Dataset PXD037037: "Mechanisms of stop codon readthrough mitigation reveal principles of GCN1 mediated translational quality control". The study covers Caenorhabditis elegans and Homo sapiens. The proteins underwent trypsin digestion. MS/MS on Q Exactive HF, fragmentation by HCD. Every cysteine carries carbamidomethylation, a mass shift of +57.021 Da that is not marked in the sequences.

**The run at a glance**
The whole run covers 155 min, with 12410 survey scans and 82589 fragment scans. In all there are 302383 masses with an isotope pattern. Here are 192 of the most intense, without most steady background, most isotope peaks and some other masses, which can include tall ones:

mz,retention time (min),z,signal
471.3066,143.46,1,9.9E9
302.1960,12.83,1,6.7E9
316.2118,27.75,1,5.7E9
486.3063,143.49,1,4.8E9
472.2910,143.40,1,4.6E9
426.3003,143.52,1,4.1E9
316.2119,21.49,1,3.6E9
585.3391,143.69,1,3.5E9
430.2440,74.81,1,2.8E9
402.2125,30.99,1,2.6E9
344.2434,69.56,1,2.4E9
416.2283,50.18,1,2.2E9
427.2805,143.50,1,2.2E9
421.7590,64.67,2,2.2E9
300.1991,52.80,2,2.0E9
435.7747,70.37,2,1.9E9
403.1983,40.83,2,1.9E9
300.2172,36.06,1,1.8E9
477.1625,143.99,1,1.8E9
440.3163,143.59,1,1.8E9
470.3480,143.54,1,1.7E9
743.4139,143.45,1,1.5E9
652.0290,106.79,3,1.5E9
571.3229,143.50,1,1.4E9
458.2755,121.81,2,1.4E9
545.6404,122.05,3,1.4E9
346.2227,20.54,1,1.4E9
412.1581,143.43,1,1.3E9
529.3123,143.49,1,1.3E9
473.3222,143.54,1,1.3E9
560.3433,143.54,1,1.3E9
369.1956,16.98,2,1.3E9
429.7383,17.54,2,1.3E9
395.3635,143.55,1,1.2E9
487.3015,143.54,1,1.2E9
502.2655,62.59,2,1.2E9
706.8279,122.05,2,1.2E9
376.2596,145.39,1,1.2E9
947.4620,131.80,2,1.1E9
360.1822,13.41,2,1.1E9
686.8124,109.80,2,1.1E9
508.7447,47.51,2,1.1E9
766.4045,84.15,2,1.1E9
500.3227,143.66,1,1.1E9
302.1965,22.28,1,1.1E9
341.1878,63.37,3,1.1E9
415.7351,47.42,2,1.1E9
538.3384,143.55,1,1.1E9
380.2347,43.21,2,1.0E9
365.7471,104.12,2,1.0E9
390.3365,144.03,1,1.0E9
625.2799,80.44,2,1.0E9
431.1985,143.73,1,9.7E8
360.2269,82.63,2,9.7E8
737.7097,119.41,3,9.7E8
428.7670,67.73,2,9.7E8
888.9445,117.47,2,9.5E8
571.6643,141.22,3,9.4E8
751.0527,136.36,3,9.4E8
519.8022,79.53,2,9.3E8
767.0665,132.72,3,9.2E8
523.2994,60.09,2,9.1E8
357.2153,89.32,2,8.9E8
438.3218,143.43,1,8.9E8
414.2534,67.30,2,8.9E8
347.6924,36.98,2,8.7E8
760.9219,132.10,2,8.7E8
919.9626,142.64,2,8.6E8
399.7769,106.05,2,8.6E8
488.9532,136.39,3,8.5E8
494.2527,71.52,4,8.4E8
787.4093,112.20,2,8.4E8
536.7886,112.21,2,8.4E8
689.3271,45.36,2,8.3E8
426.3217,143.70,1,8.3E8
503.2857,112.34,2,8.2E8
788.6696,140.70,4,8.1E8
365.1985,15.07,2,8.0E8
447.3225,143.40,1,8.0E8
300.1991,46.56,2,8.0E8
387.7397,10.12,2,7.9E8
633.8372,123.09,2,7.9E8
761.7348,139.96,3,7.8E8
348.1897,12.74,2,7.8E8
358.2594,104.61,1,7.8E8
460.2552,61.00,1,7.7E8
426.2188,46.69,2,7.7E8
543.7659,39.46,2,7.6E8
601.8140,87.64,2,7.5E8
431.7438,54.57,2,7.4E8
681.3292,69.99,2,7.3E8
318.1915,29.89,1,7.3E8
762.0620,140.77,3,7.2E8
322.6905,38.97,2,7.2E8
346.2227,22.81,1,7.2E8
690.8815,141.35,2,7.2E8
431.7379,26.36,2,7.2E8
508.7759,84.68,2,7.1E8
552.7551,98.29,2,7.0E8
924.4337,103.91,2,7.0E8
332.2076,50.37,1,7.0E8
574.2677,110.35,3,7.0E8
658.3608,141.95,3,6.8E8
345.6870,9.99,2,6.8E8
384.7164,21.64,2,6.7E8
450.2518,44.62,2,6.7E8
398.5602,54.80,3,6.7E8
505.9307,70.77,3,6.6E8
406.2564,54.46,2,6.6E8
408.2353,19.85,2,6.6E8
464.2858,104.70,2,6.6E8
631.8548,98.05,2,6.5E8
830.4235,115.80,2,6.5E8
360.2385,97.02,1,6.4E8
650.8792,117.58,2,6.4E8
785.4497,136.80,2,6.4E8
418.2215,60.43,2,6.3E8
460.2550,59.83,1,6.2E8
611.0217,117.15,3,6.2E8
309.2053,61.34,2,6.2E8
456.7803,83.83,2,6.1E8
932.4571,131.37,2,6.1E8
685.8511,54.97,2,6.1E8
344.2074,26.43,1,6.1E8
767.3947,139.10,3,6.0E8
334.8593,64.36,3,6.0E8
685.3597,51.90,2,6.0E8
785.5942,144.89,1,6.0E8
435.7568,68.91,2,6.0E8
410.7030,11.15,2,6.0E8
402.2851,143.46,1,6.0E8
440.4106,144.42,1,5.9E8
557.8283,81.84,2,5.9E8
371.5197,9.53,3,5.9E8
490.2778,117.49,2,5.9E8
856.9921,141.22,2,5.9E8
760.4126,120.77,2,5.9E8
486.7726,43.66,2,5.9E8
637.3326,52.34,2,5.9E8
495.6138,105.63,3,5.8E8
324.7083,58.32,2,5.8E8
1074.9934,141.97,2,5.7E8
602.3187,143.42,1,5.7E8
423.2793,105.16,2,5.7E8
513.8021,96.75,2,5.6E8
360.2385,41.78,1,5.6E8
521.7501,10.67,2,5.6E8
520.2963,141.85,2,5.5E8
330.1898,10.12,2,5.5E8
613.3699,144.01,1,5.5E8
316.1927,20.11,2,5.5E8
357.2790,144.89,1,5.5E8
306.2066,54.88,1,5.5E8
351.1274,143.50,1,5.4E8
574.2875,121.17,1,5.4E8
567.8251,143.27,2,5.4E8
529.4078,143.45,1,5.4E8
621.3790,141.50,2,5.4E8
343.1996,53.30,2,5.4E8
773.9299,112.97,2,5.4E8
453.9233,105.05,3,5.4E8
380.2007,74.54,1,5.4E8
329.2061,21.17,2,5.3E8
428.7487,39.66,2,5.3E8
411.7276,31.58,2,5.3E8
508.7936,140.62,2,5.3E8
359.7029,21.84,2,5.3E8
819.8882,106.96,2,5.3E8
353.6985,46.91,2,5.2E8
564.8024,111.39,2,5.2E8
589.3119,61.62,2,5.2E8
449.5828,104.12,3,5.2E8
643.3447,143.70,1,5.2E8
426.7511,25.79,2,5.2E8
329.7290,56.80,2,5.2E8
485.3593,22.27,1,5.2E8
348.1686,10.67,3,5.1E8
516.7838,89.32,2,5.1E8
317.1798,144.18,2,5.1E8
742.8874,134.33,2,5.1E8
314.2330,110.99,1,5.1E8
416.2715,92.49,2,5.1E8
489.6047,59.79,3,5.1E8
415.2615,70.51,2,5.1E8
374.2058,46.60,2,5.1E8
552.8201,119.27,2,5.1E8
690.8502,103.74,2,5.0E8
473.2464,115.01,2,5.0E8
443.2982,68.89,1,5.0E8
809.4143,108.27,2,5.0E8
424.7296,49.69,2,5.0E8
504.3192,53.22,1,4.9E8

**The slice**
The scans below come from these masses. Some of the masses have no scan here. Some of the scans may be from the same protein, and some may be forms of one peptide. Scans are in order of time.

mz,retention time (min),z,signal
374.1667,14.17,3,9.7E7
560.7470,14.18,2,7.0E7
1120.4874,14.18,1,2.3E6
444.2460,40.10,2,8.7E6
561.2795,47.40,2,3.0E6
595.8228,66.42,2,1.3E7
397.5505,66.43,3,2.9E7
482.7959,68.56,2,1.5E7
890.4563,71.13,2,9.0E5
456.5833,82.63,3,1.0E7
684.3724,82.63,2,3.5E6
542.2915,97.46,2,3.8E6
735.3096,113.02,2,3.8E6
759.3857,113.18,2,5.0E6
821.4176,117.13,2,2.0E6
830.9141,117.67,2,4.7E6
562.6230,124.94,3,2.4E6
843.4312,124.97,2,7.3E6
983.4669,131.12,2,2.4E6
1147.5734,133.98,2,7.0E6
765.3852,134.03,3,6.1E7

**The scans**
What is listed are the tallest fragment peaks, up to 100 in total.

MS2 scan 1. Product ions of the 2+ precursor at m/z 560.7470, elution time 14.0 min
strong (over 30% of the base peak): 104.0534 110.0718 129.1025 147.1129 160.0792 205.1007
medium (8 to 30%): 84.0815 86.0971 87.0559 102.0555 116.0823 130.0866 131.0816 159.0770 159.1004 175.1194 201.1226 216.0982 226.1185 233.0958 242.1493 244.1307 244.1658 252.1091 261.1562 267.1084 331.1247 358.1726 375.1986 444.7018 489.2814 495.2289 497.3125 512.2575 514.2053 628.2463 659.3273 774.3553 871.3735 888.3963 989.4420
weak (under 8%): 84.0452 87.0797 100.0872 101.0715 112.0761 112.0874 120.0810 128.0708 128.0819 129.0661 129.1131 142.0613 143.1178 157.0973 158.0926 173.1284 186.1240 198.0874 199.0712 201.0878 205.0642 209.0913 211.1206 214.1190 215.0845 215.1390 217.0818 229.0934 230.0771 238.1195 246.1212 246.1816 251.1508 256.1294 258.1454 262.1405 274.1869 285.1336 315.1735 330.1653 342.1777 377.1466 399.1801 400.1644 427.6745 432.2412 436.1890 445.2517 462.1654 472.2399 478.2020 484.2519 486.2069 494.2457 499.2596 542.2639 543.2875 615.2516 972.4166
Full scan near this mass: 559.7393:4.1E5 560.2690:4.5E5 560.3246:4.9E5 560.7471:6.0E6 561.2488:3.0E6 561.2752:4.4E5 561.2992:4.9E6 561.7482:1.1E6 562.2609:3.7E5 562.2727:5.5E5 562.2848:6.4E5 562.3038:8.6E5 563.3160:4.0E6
Putative peptide: MTNDFHNNK - very strong, 99%
Assigned peaks:
147.1129 y(1)
261.1562 y(2)
375.1986 y(3)
512.2575 y(4)
659.3273 y(5)
330.1653 y(5)(2+)
774.3553 y(6)
888.3963 y(7)
444.7018 y(7)(2+)
989.4420 y(8)
495.2289 y(8)(2+)
233.0958 b(2)
462.1654 b(4)
129.1025 y(1)-18
130.0866 y(1)-17
244.1307 y(2)-17
358.1726 y(3)-17
494.2457 y(4)-18
871.3735 y(7)-17
436.1890 y(7)-17(2+)
972.4166 y(8)-17
215.0845 b(2)-18
205.1007 a(2)
198.0874 internal TN-18
216.0982 internal TN
229.0934 internal NN
230.0771 internal ND
252.1091 internal HN
285.1336 internal FH
331.1247 internal TND
377.1466 internal NDF
399.1801 internal FHN
400.1644 internal DFH
514.2053 internal NDFH
84.0815 K-17 immonium
87.0559 N immonium
104.0534 M immonium
110.0718 H immonium
120.0810 F immonium

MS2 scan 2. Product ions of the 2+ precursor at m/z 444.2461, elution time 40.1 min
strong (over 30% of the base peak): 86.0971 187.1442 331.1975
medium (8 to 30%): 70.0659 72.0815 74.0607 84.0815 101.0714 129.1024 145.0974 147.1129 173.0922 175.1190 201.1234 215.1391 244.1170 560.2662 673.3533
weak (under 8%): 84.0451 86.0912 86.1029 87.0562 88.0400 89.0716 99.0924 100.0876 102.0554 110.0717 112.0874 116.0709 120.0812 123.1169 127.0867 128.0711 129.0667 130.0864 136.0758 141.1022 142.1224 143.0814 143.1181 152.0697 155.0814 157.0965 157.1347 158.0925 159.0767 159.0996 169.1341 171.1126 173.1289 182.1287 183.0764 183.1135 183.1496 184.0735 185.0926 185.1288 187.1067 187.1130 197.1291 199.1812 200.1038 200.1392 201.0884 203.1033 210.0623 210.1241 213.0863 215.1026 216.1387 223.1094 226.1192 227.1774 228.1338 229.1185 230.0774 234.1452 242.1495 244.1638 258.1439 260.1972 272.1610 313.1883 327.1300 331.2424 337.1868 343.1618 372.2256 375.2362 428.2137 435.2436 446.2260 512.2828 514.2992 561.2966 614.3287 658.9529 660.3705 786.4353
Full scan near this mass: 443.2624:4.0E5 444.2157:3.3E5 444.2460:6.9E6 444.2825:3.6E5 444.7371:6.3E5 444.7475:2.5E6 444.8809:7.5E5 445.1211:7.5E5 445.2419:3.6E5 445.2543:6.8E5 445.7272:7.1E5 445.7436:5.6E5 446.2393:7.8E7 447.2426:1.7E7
Putative peptide: TLLNDPSK - very strong, 99%
Assigned peaks:
147.1129 y(1)
234.1452 y(2)
331.1975 y(3)
446.2260 y(4)
560.2662 y(5)
673.3533 y(6)
786.4353 y(7)
215.1391 b(2)
129.1024 y(1)-18
130.0864 y(1)-17
313.1883 y(3)-18
428.2137 y(4)-18
215.1026 y(4)-17(2+)
197.1291 b(2)-18
74.0607 a(1)
187.1442 a(2)
435.2436 parent-18(2+)
157.0965 internal PS-28
185.0926 internal PS
199.1812 internal LL-28
200.1392 internal LN-28
213.0863 internal DP
227.1774 internal LL
228.1338 internal LN
230.0774 internal ND
327.1300 internal NDP
343.1618 internal LND
70.0659 P immonium
84.0815 K-17 immonium
86.0971 L/I immonium
87.0562 N immonium
88.0400 D immonium

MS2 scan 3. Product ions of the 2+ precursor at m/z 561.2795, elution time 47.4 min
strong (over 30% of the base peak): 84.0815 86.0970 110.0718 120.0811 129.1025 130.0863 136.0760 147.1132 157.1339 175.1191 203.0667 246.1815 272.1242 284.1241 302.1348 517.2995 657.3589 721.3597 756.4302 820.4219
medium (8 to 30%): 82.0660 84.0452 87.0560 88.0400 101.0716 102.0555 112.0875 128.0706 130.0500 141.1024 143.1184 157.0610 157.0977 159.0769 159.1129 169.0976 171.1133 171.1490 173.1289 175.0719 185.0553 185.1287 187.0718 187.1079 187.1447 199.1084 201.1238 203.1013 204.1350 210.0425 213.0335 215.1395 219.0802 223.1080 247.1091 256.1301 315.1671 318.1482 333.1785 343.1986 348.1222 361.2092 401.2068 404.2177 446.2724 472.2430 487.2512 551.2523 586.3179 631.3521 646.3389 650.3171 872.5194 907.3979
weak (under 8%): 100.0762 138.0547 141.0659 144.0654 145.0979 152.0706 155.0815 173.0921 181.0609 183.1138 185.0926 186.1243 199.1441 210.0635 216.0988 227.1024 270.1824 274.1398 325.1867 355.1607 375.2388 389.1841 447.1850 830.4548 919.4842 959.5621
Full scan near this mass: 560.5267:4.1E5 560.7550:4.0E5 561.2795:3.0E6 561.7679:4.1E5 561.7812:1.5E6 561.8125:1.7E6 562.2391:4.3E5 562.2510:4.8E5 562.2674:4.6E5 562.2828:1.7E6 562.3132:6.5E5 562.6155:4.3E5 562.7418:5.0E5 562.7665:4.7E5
Putative peptide: DSVVAVM(ox)AEGK - very strong, 99%
Assigned peaks:
147.1132 y(1)
204.1350 y(2)
333.1785 y(3)
404.2177 y(4)
551.2523 y(5)
650.3171 y(6)
721.3597 y(7)
820.4219 y(8)
919.4842 y(9)
203.0667 b(2)
302.1348 b(3)
401.2068 b(4)
472.2430 b(5)
129.1025 y(1)-18
130.0863 y(1)-17
186.1243 y(2)-18
187.1079 y(2)-17
315.1671 y(3)-18
487.2512 y(5)-64
586.3179 y(6)-64
657.3589 y(7)-64
756.4302 y(8)-64
185.0553 b(2)-18
284.1241 b(3)-18
88.0400 a(1)
175.0719 a(2)
274.1398 a(3)
270.1824 internal VVA
318.1482 internal AVM(ox)
348.1222 internal M(ox)AE
389.1841 internal AVM(ox)A
84.0452 E-18 immonium
84.0815 K-17 immonium
102.0555 E immonium

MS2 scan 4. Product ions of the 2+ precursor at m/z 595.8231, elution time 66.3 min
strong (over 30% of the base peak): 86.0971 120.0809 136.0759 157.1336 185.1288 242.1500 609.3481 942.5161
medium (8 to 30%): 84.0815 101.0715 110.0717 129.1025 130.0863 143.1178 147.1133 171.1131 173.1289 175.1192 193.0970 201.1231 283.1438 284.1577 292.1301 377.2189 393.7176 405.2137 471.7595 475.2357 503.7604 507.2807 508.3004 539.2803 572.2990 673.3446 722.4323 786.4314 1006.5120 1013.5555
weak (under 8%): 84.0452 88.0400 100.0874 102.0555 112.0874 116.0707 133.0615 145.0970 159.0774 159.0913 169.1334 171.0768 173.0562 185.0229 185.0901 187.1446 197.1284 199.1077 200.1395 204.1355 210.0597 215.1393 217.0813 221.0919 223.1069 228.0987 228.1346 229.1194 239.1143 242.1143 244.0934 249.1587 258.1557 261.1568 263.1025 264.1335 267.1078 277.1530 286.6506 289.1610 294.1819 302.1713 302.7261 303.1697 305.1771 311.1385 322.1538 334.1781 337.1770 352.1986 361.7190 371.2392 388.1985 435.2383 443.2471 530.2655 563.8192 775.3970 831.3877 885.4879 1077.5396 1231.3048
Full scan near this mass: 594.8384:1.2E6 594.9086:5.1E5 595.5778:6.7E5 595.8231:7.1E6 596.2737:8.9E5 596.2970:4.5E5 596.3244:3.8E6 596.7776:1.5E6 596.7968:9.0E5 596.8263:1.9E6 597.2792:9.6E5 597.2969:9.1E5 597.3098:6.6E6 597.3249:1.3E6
Putative peptide: IAGYITHLM(ox)R - very strong, 99%
Assigned peaks:
175.1192 y(1)
322.1538 y(2)
435.2383 y(3)
572.2990 y(4)
673.3446 y(5)
337.1770 y(5)(2+)
786.4314 y(6)
393.7176 y(6)(2+)
1006.5120 y(8)
503.7604 y(8)(2+)
1077.5396 y(9)
539.2803 y(9)(2+)
185.1288 b(2)
242.1500 b(3)
405.2137 b(4)
258.1557 y(2)-64
371.2392 y(3)-64
508.3004 y(4)-64
609.3481 y(5)-64
305.1771 y(5)-64(2+)
722.4323 y(6)-64
361.7190 y(6)-64(2+)
942.5161 y(8)-64
471.7595 y(8)-64(2+)
1013.5555 y(9)-64
507.2807 y(9)-64(2+)
157.1336 a(2)
377.2189 a(4)
563.8192 parent-64(2+)
187.1446 internal IT-28
193.0970 internal GY-28
197.1284 internal IT-18
215.1393 internal IT
221.0919 internal GY
239.1143 internal TH
249.1587 internal YI-28
277.1530 internal YI
292.1301 internal AGY
334.1781 internal GYI
352.1986 internal ITH
86.0971 L/I immonium
110.0717 H immonium
112.0874 R-17 immonium
136.0759 Y immonium

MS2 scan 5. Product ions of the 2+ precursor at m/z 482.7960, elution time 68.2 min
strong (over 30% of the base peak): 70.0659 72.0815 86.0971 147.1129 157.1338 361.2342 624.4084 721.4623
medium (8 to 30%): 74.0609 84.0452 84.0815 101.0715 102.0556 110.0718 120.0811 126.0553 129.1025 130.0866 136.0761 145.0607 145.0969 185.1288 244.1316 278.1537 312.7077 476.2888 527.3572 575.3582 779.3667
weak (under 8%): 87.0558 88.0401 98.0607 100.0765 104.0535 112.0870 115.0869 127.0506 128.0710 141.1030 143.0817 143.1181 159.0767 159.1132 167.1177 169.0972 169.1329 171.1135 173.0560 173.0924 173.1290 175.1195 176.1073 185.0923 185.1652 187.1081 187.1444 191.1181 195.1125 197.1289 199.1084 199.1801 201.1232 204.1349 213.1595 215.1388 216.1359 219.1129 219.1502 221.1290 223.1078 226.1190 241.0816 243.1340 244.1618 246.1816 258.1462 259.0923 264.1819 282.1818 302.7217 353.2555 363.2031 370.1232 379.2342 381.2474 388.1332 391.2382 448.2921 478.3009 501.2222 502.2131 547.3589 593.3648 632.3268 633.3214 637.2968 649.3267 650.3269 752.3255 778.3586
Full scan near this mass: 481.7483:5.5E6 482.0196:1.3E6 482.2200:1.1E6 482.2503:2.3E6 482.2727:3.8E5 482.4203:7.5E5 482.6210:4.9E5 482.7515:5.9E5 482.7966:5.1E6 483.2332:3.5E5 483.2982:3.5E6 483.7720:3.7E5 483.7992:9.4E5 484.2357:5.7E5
Putative peptide: SGVPPPALVK - strong, 95%
Assigned peaks:
147.1129 y(1)
246.1816 y(2)
527.3572 y(5)
264.1819 y(5)(2+)
624.4084 y(6)
312.7077 y(6)(2+)
721.4623 y(7)
361.2342 y(7)(2+)
145.0607 b(2)
244.1316 b(3)
129.1025 y(1)-18
130.0866 y(1)-17
127.0506 b(2)-18
226.1190 b(3)-18
216.1359 a(3)
141.1030 internal PA-28
157.1338 internal AL-28
167.1177 internal PP-28
169.0972 internal PA
169.1329 internal VP-28
185.1288 internal AL
185.1652 internal LV-28
195.1125 internal PP
197.1289 internal VP
213.1595 internal LV
282.1818 internal PAL
363.2031 internal PPPA
379.2342 internal PPAL
381.2474 internal PALV
476.2888 internal PPPAL
478.3009 internal PPALV
575.3582 internal PPPALV
70.0659 P immonium
72.0815 V immonium
84.0815 K-17 immonium
86.0971 L/I immonium

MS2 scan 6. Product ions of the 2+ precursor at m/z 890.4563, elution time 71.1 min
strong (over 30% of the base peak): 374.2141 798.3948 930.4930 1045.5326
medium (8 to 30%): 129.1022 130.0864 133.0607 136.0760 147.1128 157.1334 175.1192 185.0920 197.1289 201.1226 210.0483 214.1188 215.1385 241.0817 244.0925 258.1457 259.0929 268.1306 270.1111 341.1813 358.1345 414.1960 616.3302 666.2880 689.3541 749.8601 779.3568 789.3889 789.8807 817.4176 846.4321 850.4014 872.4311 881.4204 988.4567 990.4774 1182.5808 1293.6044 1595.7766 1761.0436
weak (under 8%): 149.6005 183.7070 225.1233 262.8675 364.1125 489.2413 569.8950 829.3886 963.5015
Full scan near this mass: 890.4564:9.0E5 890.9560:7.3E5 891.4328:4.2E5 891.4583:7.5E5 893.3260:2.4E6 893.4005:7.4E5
Putative peptide: ALPSTQHDIQSLDAQR - very strong, 99%
Assigned peaks:
175.1192 y(1)
374.2141 y(3)
489.2413 y(4)
689.3541 y(6)
817.4176 y(7)
930.4930 y(8)
1045.5326 y(9)
1182.5808 y(10)
749.8601 y(13)(2+)
1595.7766 y(14)
798.3948 y(14)(2+)
850.4014 b(8)
963.5015 b(9)
1293.6044 y(11)-17
789.3889 y(14)-18(2+)
789.8807 y(14)-17(2+)
846.4321 y(15)-17(2+)
157.1334 a(2)
185.0920 internal PS
201.1226 internal SL
414.1960 internal PSTQ
666.2880 internal PSTQHD

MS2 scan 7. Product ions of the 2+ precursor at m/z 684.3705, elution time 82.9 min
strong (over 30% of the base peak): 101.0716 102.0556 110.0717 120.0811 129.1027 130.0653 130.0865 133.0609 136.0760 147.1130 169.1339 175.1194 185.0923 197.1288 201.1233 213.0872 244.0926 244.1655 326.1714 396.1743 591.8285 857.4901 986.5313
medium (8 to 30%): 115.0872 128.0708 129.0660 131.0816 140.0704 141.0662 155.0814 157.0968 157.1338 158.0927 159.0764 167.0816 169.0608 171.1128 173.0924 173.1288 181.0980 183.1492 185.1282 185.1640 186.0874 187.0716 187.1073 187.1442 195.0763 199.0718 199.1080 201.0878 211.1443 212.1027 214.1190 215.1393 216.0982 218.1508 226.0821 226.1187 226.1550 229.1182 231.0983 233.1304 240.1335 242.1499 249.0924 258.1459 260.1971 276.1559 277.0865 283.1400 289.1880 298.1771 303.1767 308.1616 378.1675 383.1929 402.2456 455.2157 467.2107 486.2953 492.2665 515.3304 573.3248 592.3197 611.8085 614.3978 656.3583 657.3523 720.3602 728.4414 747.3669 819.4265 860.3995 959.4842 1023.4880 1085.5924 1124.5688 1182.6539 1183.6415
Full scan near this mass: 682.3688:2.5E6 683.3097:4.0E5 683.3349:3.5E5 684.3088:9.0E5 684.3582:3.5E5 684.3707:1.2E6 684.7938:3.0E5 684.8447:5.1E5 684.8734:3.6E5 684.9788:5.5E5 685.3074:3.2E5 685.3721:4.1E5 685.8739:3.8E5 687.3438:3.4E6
Putative peptide: ANPVEENVIVGAR - very strong, 99%
Assigned peaks:
175.1194 y(1)
303.1767 y(3)
402.2456 y(4)
515.3304 y(5)
614.3978 y(6)
728.4414 y(7)
857.4901 y(8)
986.5313 y(9)
1085.5924 y(10)
1182.6539 y(11)
591.8285 y(11)(2+)
186.0874 b(2)
283.1400 b(3)
169.0608 b(2)-17
158.0927 a(2)
102.0556 E immonium

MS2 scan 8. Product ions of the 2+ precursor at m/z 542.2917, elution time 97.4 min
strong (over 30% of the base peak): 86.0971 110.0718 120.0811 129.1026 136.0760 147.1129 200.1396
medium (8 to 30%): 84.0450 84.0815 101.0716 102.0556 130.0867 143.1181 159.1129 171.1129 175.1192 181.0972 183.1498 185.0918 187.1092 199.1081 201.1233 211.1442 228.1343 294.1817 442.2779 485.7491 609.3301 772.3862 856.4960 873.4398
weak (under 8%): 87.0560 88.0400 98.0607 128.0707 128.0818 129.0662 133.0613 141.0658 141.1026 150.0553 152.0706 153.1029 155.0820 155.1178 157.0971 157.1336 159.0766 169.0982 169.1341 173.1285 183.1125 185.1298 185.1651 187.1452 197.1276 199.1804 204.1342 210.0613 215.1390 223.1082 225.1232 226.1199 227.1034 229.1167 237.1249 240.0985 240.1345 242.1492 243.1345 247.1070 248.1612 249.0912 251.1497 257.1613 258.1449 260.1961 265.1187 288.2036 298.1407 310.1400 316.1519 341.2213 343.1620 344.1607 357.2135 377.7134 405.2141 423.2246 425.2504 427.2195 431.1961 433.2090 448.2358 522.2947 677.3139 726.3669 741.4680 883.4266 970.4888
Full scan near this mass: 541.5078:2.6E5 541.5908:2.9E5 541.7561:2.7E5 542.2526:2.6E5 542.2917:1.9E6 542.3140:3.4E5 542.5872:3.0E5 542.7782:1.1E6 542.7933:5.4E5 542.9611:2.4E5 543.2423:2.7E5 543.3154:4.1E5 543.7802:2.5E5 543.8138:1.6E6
Putative peptide: LPTYSVEFK - very strong, 99%
Assigned peaks:
147.1129 y(1)
294.1817 y(2)
423.2246 y(3)
522.2947 y(4)
609.3301 y(5)
772.3862 y(6)
873.4398 y(7)
970.4888 y(8)
485.7491 y(8)(2+)
211.1442 b(2)
129.1026 y(1)-18
130.0867 y(1)-17
405.2141 y(3)-18
183.1498 a(2)
298.1407 internal SVE-18
316.1519 internal SVE
677.3139 internal PTYSVE
84.0450 E-18 immonium
84.0815 K-17 immonium
86.0971 L/I immonium
102.0556 E immonium
120.0811 F immonium
136.0760 Y immonium

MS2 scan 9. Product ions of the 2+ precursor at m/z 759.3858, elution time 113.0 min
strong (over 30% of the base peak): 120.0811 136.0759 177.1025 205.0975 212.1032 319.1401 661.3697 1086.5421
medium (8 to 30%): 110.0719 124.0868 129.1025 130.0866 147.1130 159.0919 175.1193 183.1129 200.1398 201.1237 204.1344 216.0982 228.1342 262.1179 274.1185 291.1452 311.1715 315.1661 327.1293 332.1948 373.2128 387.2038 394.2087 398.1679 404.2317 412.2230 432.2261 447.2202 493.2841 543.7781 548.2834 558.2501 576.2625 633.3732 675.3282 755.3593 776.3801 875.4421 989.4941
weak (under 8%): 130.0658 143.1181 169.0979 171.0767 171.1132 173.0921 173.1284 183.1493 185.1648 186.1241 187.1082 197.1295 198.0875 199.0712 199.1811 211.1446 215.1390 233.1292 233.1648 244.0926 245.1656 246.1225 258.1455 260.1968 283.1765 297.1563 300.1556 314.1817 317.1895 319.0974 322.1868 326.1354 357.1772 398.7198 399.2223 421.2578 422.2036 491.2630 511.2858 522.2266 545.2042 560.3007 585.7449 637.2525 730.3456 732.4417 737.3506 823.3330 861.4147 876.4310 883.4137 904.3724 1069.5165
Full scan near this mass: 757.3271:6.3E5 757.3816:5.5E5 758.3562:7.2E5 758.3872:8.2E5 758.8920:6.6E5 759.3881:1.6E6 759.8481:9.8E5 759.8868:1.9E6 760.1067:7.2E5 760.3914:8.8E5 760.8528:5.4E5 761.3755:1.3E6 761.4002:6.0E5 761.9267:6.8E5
Putative peptide: GFNLPNVTVEDQGK - very strong, 99%
Assigned peaks:
147.1130 y(1)
204.1344 y(2)
332.1948 y(3)
447.2202 y(4)
576.2625 y(5)
675.3282 y(6)
776.3801 y(7)
875.4421 y(8)
989.4941 y(9)
1086.5421 y(10)
543.7781 y(10)(2+)
205.0975 b(2)
319.1401 b(3)
432.2261 b(4)
129.1025 y(1)-18
130.0866 y(1)-17
186.1241 y(2)-18
187.1082 y(2)-17
314.1817 y(3)-18
315.1661 y(3)-17
558.2501 y(5)-18
1069.5165 y(10)-17
177.1025 a(2)
291.1452 a(3)
404.2317 a(4)
173.1284 internal VT-28
183.1129 internal VT-18
183.1493 internal LP-28
200.1398 internal NL-28
201.1237 internal VT
211.1446 internal LP
212.1032 internal PN
216.0982 internal DQ-28
228.1342 internal NL
244.0926 internal DQ
262.1179 internal FN
311.1715 internal PNV
511.2858 internal PNVTV
120.0811 F immonium

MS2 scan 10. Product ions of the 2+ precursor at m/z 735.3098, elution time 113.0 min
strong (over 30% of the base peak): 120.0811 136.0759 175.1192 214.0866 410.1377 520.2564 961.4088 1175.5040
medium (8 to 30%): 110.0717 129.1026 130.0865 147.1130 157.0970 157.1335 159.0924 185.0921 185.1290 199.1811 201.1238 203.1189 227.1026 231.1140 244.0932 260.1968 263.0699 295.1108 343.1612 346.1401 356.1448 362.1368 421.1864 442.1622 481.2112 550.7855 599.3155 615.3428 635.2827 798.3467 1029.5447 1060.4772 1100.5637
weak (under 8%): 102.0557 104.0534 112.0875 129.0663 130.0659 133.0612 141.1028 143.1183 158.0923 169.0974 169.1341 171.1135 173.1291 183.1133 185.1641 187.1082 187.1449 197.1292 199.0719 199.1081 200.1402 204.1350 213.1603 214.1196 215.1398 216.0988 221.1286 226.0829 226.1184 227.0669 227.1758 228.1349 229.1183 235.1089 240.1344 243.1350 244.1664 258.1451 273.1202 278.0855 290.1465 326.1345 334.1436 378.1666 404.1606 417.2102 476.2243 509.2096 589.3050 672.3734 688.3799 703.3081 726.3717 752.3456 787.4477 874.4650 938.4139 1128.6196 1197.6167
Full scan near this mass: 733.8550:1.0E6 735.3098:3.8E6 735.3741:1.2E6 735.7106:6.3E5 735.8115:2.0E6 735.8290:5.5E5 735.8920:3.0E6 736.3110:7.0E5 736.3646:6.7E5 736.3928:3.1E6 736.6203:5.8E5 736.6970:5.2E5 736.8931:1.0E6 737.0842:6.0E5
Putative peptide: FM(ox)DVYYDVMDR - very strong, 99%
Assigned peaks:
175.1192 y(1)
290.1465 y(2)
421.1864 y(3)
520.2564 y(4)
635.2827 y(5)
798.3467 y(6)
961.4088 y(7)
481.2112 y(7)(2+)
1060.4772 y(8)
1175.5040 y(9)
295.1108 b(2)
410.1377 b(3)
509.2096 b(4)
158.0923 y(1)-17
273.1202 y(2)-17
404.1606 y(3)-17
231.1140 b(2)-64
346.1401 b(3)-64
703.3081 parent-64(2+)
263.0699 internal M(ox)D
362.1368 internal M(ox)DV
378.1666 internal DVY
442.1622 internal YYD
104.0534 M immonium
112.0875 R-17 immonium
120.0811 F immonium
136.0759 Y immonium
Apparently also in the isolation window: VNEVNQVVLWDR/2 at m/z 735.89, with b(2) 214.1196, b(3) 343.1612, y(3) 476.2243, y(5) 688.3799, y(6) 787.4477, y(8) 1029.5447, y(9) 1128.6196

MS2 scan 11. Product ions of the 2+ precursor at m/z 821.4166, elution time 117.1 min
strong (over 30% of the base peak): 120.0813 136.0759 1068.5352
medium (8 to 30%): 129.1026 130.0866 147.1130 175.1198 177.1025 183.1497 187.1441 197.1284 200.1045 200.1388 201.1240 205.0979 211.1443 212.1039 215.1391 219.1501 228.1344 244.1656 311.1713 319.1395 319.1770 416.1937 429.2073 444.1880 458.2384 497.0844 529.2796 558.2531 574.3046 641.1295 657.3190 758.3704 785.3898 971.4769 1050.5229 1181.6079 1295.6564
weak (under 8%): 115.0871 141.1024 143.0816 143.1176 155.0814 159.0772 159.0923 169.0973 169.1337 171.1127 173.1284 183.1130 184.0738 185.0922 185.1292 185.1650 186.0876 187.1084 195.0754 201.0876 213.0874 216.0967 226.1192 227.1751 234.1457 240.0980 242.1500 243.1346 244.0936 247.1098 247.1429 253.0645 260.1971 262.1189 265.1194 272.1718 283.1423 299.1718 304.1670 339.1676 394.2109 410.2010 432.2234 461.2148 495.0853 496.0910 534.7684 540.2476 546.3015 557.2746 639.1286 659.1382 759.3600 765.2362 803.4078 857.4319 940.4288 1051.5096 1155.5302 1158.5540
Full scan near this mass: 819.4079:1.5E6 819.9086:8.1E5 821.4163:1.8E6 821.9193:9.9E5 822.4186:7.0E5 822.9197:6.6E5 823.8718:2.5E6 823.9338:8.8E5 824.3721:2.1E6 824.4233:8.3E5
Putative peptide: AAGFNLPNVTVED(-h2o)QGK - strong, 85%; another sequence or form - very weak, 15%
Assigned peaks:
147.1130 y(1)
429.2073 y(4)
558.2531 y(5)
657.3190 y(6)
758.3704 y(7)
857.4319 y(8)
971.4769 y(9)
1068.5352 y(10)
534.7684 y(10)(2+)
1181.6079 y(11)
1295.6564 y(12)
143.0816 b(2)
200.1045 b(3)
461.2148 b(5)
574.3046 b(6)
785.3898 b(8)
129.1026 y(1)-18
130.0866 y(1)-17
187.1084 y(2)-17
540.2476 y(5)-18
1050.5229 y(10)-18
1051.5096 y(10)-17
444.1880 b(5)-17
557.2746 b(6)-17
115.0871 a(2)
546.3015 a(6)
311.1713 internal PNV
319.1395 internal GFN
432.2234 internal GFNL
120.0813 F immonium

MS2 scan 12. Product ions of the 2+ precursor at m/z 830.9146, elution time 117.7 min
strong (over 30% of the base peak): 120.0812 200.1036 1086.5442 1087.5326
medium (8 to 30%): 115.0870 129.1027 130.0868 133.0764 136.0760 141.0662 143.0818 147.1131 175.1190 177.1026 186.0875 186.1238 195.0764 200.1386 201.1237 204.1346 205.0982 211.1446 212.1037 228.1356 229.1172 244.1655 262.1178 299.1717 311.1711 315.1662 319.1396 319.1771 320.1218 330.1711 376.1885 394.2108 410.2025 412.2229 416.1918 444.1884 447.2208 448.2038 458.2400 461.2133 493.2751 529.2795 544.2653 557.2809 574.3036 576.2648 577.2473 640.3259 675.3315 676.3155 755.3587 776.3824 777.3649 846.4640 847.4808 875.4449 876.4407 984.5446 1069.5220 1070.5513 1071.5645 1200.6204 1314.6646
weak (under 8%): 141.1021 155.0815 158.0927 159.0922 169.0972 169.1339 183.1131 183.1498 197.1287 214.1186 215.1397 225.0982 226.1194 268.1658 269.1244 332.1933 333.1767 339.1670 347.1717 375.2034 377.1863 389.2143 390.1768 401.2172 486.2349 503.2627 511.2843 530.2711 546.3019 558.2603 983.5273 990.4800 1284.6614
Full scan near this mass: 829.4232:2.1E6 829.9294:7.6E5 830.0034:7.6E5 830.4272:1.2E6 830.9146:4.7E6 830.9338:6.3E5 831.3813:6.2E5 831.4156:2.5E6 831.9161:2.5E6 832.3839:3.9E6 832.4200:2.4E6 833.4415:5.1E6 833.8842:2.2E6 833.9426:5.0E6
Relative to scan 11, the neutral mass is about 19.00 Da heavier. Recurring here: scan 11's b(2), b(3), b(5), b(6) and y(1). Shifted by that mass, divided by the ion's charge: scan 11's y(9) to 990.4800, y(10) to 1087.5326, y(10)(2+) to 544.2653, y(11) to 1200.6204, y(12) to 1314.6646.
Putative peptide: AAGFNLPN(deam)VTVEDQGK - strong, 90%; AAGFNLPNVTVEDQ(deam)GK - very weak, 5%
Too few site-determining ions to place the modification firmly.
Assigned peaks (first sequence):
147.1131 y(1)
204.1346 y(2)
332.1933 y(3)
447.2208 y(4)
576.2648 y(5)
675.3315 y(6)
776.3824 y(7)
875.4449 y(8)
990.4800 y(9)
1087.5326 y(10)
544.2653 y(10)(2+)
1200.6204 y(11)
1314.6646 y(12)
143.0818 b(2)
200.1036 b(3)
347.1717 b(4)
461.2133 b(5)
574.3036 b(6)
129.1027 y(1)-18
130.0868 y(1)-17
186.1238 y(2)-18
315.1662 y(3)-17
558.2603 y(5)-18
1069.5220 y(10)-18
444.1884 b(5)-17
557.2809 b(6)-17
115.0870 a(2)
319.1771 a(4)
546.3019 a(6)
319.1396 internal GFN
375.2034 internal FNL
390.1768 internal AGFN
120.0812 F immonium
876.4407 y(8) isotope

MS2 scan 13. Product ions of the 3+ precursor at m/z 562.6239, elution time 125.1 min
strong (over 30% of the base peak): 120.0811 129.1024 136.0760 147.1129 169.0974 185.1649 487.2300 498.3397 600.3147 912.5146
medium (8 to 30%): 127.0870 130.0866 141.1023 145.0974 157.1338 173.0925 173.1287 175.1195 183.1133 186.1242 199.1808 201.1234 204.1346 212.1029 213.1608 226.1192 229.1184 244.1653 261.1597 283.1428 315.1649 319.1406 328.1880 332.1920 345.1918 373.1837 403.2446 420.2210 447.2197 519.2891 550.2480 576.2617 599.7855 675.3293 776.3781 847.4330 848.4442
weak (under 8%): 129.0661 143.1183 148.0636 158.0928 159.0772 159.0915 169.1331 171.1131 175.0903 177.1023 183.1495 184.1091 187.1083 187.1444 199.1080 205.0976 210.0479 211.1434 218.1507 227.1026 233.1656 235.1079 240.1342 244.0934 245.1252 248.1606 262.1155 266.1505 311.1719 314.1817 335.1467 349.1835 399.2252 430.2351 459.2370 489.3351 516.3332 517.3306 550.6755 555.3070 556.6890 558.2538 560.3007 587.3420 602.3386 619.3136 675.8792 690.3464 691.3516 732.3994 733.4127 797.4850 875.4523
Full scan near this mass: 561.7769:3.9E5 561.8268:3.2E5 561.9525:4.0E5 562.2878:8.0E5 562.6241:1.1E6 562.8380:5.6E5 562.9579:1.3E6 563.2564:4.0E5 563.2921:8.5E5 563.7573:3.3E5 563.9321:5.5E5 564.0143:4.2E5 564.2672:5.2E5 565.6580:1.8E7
Against scan 12, the neutral mass is about 25.04 Da heavier. Shared peaks include scan 12's y(1), y(2), y(3), y(4), y(5), y(6), y(7) and y(8).
Putative peptide: (+26)-AAGFNLPNVTVEDQGK - strong, 90%
Assigned peaks:
147.1129 y(1)
204.1346 y(2)
332.1920 y(3)
447.2197 y(4)
576.2617 y(5)
675.3293 y(6)
776.3781 y(7)
875.4523 y(8)
169.0974 b(2)
226.1192 b(3)
373.1837 b(4)
487.2300 b(5)
600.3147 b(6)
129.1024 y(1)-18
130.0866 y(1)-17
186.1242 y(2)-18
187.1083 y(2)-17
314.1817 y(3)-18
315.1649 y(3)-17
558.2538 y(5)-18
141.1023 a(2)
345.1918 a(4)
459.2370 a(5)
311.1719 internal PNV
319.1406 internal GFN
120.0811 F immonium

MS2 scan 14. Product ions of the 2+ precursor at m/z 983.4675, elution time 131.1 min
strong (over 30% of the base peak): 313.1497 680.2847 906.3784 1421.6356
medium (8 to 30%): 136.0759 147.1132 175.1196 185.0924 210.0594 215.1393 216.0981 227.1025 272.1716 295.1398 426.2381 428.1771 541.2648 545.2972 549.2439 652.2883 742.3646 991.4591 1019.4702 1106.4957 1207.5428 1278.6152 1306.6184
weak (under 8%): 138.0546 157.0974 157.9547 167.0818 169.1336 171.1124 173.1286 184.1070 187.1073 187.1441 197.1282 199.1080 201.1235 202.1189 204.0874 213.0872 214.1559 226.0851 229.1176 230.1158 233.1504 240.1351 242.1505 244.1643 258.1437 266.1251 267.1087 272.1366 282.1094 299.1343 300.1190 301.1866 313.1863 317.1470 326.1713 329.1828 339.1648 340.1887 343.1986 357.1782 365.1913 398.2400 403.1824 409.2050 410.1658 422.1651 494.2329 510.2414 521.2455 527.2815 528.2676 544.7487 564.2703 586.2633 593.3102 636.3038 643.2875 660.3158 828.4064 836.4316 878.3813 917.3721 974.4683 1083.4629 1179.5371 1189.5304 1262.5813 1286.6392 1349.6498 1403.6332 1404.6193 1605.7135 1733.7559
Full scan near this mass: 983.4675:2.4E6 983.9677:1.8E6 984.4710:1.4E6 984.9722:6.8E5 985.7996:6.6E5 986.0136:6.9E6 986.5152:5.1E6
Putative peptide: RDNYMPEISTVDPSQLT - very strong, 99%
Assigned peaks:
233.1504 y(2)
545.2972 y(5)
660.3158 y(6)
1286.6392 y(12)
272.1366 b(2)
549.2439 b(4)
680.2847 b(5)
906.3784 b(7)
1019.4702 b(8)
510.2414 b(8)(2+)
1106.4957 b(9)
1207.5428 b(10)
1306.6184 b(11)
1421.6356 b(12)
1605.7135 b(14)
1733.7559 b(15)
215.1393 y(2)-18
343.1986 y(3)-18
527.2815 y(5)-18
528.2676 y(5)-17
643.2875 y(6)-17
742.3646 y(7)-17
544.7487 b(9)-18(2+)
1189.5304 b(10)-18
1403.6332 b(12)-18
1404.6193 b(12)-17
521.2455 a(4)
652.2883 a(5)
878.3813 a(7)
1278.6152 a(11)
974.4683 parent-18(2+)
157.0974 internal PS-28
167.0818 internal PS-18
173.1286 internal IS-28
185.0924 internal PS
199.1080 internal PE-28
201.1235 internal IS
213.0872 internal DP
214.1559 internal QL-28
216.0981 internal SQ
227.1025 internal PE
242.1505 internal QL
282.1094 internal DPS-18
295.1398 internal PSQ-18
300.1190 internal DPS
313.1497 internal PSQ
329.1828 internal SQL
340.1887 internal PEI
403.1824 internal STVD
426.2381 internal PSQL
428.1771 internal DPSQ
136.0759 Y immonium

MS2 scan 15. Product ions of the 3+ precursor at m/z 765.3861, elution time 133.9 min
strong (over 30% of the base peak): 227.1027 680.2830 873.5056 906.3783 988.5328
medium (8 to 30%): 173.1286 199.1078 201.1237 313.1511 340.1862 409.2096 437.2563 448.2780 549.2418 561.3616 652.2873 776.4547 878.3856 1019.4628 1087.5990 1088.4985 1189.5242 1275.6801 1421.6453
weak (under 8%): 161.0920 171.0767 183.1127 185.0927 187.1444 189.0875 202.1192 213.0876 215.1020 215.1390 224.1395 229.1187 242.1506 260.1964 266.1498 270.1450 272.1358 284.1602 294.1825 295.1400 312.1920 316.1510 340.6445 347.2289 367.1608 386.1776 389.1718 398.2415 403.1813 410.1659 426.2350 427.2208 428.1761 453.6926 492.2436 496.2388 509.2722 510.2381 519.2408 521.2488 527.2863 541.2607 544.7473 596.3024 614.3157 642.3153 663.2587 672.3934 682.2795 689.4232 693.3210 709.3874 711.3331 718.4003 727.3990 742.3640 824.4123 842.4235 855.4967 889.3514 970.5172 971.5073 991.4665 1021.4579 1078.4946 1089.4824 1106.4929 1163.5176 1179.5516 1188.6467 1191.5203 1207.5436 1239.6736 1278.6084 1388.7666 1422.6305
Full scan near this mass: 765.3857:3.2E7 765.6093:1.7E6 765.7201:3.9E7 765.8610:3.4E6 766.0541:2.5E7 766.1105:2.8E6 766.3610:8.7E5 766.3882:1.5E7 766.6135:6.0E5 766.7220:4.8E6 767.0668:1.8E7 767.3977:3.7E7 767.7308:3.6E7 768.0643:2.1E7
Against scan 14, the neutral mass is about 328.22 Da heavier. Recurring here: scan 14's b(4), b(5), b(7), b(8), b(8)(2+), b(9), b(10) and b(12). Shifted by that mass: that scan's y(2) to 561.3616 (y(5) here), y(5) to 873.5056 (y(8) here), y(6) to 988.5328 (y(9) here).
Putative peptide: RDNYMPEISTVDPSQLTSIK - very strong, 99%
Assigned peaks:
260.1964 y(2)
347.2289 y(3)
448.2780 y(4)
561.3616 y(5)
689.4232 y(6)
776.4547 y(7)
873.5056 y(8)
437.2563 y(8)(2+)
988.5328 y(9)
1087.5990 y(10)
1188.6467 y(11)
1275.6801 y(12)
1388.7666 y(13)
272.1358 b(2)
386.1776 b(3)
549.2418 b(4)
680.2830 b(5)
340.6445 b(5)(2+)
389.1718 b(6)(2+)
906.3783 b(7)
453.6926 b(7)(2+)
1019.4628 b(8)
510.2381 b(8)(2+)
1106.4929 b(9)
1207.5436 b(10)
1421.6453 b(12)
672.3934 y(6)-17
855.4967 y(8)-18
970.5172 y(9)-18
971.5073 y(9)-17
663.2587 b(5)-17
889.3514 b(7)-17
544.7473 b(9)-18(2+)
1189.5242 b(10)-18
521.2488 a(4)
652.2873 a(5)
878.3856 a(7)
991.4665 a(8)
1078.4946 a(9)
1179.5516 a(10)
161.0920 internal ST-28
171.0767 internal ST-18
173.1286 internal IS-28
183.1127 internal IS-18
185.0927 internal PS
187.1444 internal LT-28
189.0875 internal ST
199.1078 internal PE-28
201.1237 internal IS
213.0876 internal DP
215.1020 internal VD
215.1390 internal LT
227.1027 internal PE
242.1506 internal QL
295.1400 internal PSQ-18
313.1511 internal PSQ
316.1510 internal TVD
340.1862 internal PEI
403.1813 internal STVD
426.2350 internal PSQL
427.2208 internal PEIS
428.1761 internal DPSQ
527.2863 internal PSQLT
614.3157 internal PSQLTS

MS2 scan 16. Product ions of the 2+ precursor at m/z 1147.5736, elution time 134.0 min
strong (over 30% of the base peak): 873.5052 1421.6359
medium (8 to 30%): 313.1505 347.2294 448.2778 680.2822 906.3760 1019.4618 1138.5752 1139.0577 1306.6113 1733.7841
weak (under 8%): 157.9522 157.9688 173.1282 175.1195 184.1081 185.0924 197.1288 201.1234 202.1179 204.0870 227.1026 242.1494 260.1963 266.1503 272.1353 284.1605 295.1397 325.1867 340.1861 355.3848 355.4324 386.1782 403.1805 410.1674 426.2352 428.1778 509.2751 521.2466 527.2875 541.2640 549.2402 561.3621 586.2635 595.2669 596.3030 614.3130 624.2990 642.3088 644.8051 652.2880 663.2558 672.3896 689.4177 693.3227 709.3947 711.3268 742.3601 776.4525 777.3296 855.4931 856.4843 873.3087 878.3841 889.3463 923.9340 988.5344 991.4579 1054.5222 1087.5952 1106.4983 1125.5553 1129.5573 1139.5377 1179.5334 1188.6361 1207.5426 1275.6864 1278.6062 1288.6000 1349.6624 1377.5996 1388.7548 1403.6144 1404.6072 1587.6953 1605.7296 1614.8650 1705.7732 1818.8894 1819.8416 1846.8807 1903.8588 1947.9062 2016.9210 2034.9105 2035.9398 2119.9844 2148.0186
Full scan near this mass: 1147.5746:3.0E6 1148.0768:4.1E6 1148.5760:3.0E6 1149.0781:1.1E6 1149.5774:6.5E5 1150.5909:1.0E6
The same neutral mass as scan 15, in a different charge state and at about the same time. Recurring here: scan 15's y(6), y(7), y(8), y(9), y(10), y(11), y(12) and y(13).
Putative peptide: RDNYMPEISTVDPSQLTSIK - very strong, 99%
Assigned peaks:
260.1963 y(2)
347.2294 y(3)
448.2778 y(4)
561.3621 y(5)
689.4177 y(6)
776.4525 y(7)
873.5052 y(8)
988.5344 y(9)
1087.5952 y(10)
1188.6361 y(11)
1275.6864 y(12)
1388.7548 y(13)
1614.8650 y(15)
272.1353 b(2)
386.1782 b(3)
549.2402 b(4)
680.2822 b(5)
777.3296 b(6)
906.3760 b(7)
1019.4618 b(8)
1106.4983 b(9)
1207.5426 b(10)
1306.6113 b(11)
1421.6359 b(12)
711.3268 b(12)(2+)
1605.7296 b(14)
1733.7841 b(15)
1846.8807 b(16)
923.9340 b(16)(2+)
1947.9062 b(17)
2148.0186 b(19)
672.3896 y(6)-17
855.4931 y(8)-18
856.4843 y(8)-17
663.2558 b(5)-17
889.3463 b(7)-17
595.2669 b(10)-18(2+)
1288.6000 b(11)-18
644.8051 b(11)-18(2+)
1403.6144 b(12)-18
1404.6072 b(12)-17
1587.6953 b(14)-18
2016.9210 b(18)-18
521.2466 a(4)
652.2880 a(5)
878.3841 a(7)
1138.5752 parent-18(2+)
1139.0577 parent-17(2+)
173.1282 internal IS-28
185.0924 internal PS
201.1234 internal IS
227.1026 internal PE
242.1494 internal QL
295.1397 internal PSQ-18
313.1505 internal PSQ
340.1861 internal PEI
403.1805 internal STVD
426.2352 internal PSQL
428.1778 internal DPSQ
614.3130 internal PSQLTS

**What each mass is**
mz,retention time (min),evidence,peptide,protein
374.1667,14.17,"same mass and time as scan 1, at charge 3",MTNDFHNNK,rps-17
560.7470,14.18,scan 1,MTNDFHNNK,rps-17
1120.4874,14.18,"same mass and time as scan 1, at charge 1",MTNDFHNNK,rps-17
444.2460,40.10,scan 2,TLLNDPSK,F44B9.8
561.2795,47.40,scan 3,DSVVAVM(ox)AEGK,C11D2.7
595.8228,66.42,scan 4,IAGYITHLM(ox)R,rps-17
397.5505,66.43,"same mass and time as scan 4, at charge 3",IAGYITHLM(ox)R,rps-17
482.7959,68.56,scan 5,SGVPPPALVK,ndub-6
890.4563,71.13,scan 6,ALPSTQHDIQSLDAQR,nxt-1
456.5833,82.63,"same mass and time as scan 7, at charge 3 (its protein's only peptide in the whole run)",ANPVEENVIVGAR,dcaf-13 (rests on one peptide)
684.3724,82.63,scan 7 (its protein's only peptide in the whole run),ANPVEENVIVGAR,dcaf-13 (rests on one peptide)
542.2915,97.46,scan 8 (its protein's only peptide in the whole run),LPTYSVEFK,thum-1 (rests on one peptide)
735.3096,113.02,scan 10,FM(ox)DVYYDVMDR,nxt-1
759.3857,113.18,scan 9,GFNLPNVTVEDQGK,rps-17
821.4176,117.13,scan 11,AAGFNLPNVTVED(-h2o)QGK,rps-17
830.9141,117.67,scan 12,AAGFNLPN(deam)VTVEDQGK (site uncertain),rps-17
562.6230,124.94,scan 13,(+26)-AAGFNLPNVTVEDQGK,rps-17
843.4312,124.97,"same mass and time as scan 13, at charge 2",(+26)-AAGFNLPNVTVEDQGK,rps-17
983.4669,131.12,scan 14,RDNYMPEISTVDPSQLT,rps-17
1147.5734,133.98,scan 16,RDNYMPEISTVDPSQLTSIK,rps-17
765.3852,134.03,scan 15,RDNYMPEISTVDPSQLTSIK,rps-17

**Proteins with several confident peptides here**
- Scans 1, 4, 9, 11, 12, 13, 14, 15 and 16: 6 peptides of Small ribosomal subunit protein eS17 (rps-17, O01692). These scans cover residues 24-32, 50-59, 81-100 and 111-126 of its 130 residues.
- Scans 6 and 10: 2 peptides of NTF2-related export protein (nxt-1, Q9U757). These scans cover residues 23-33 and 67-82 of its 137 residues.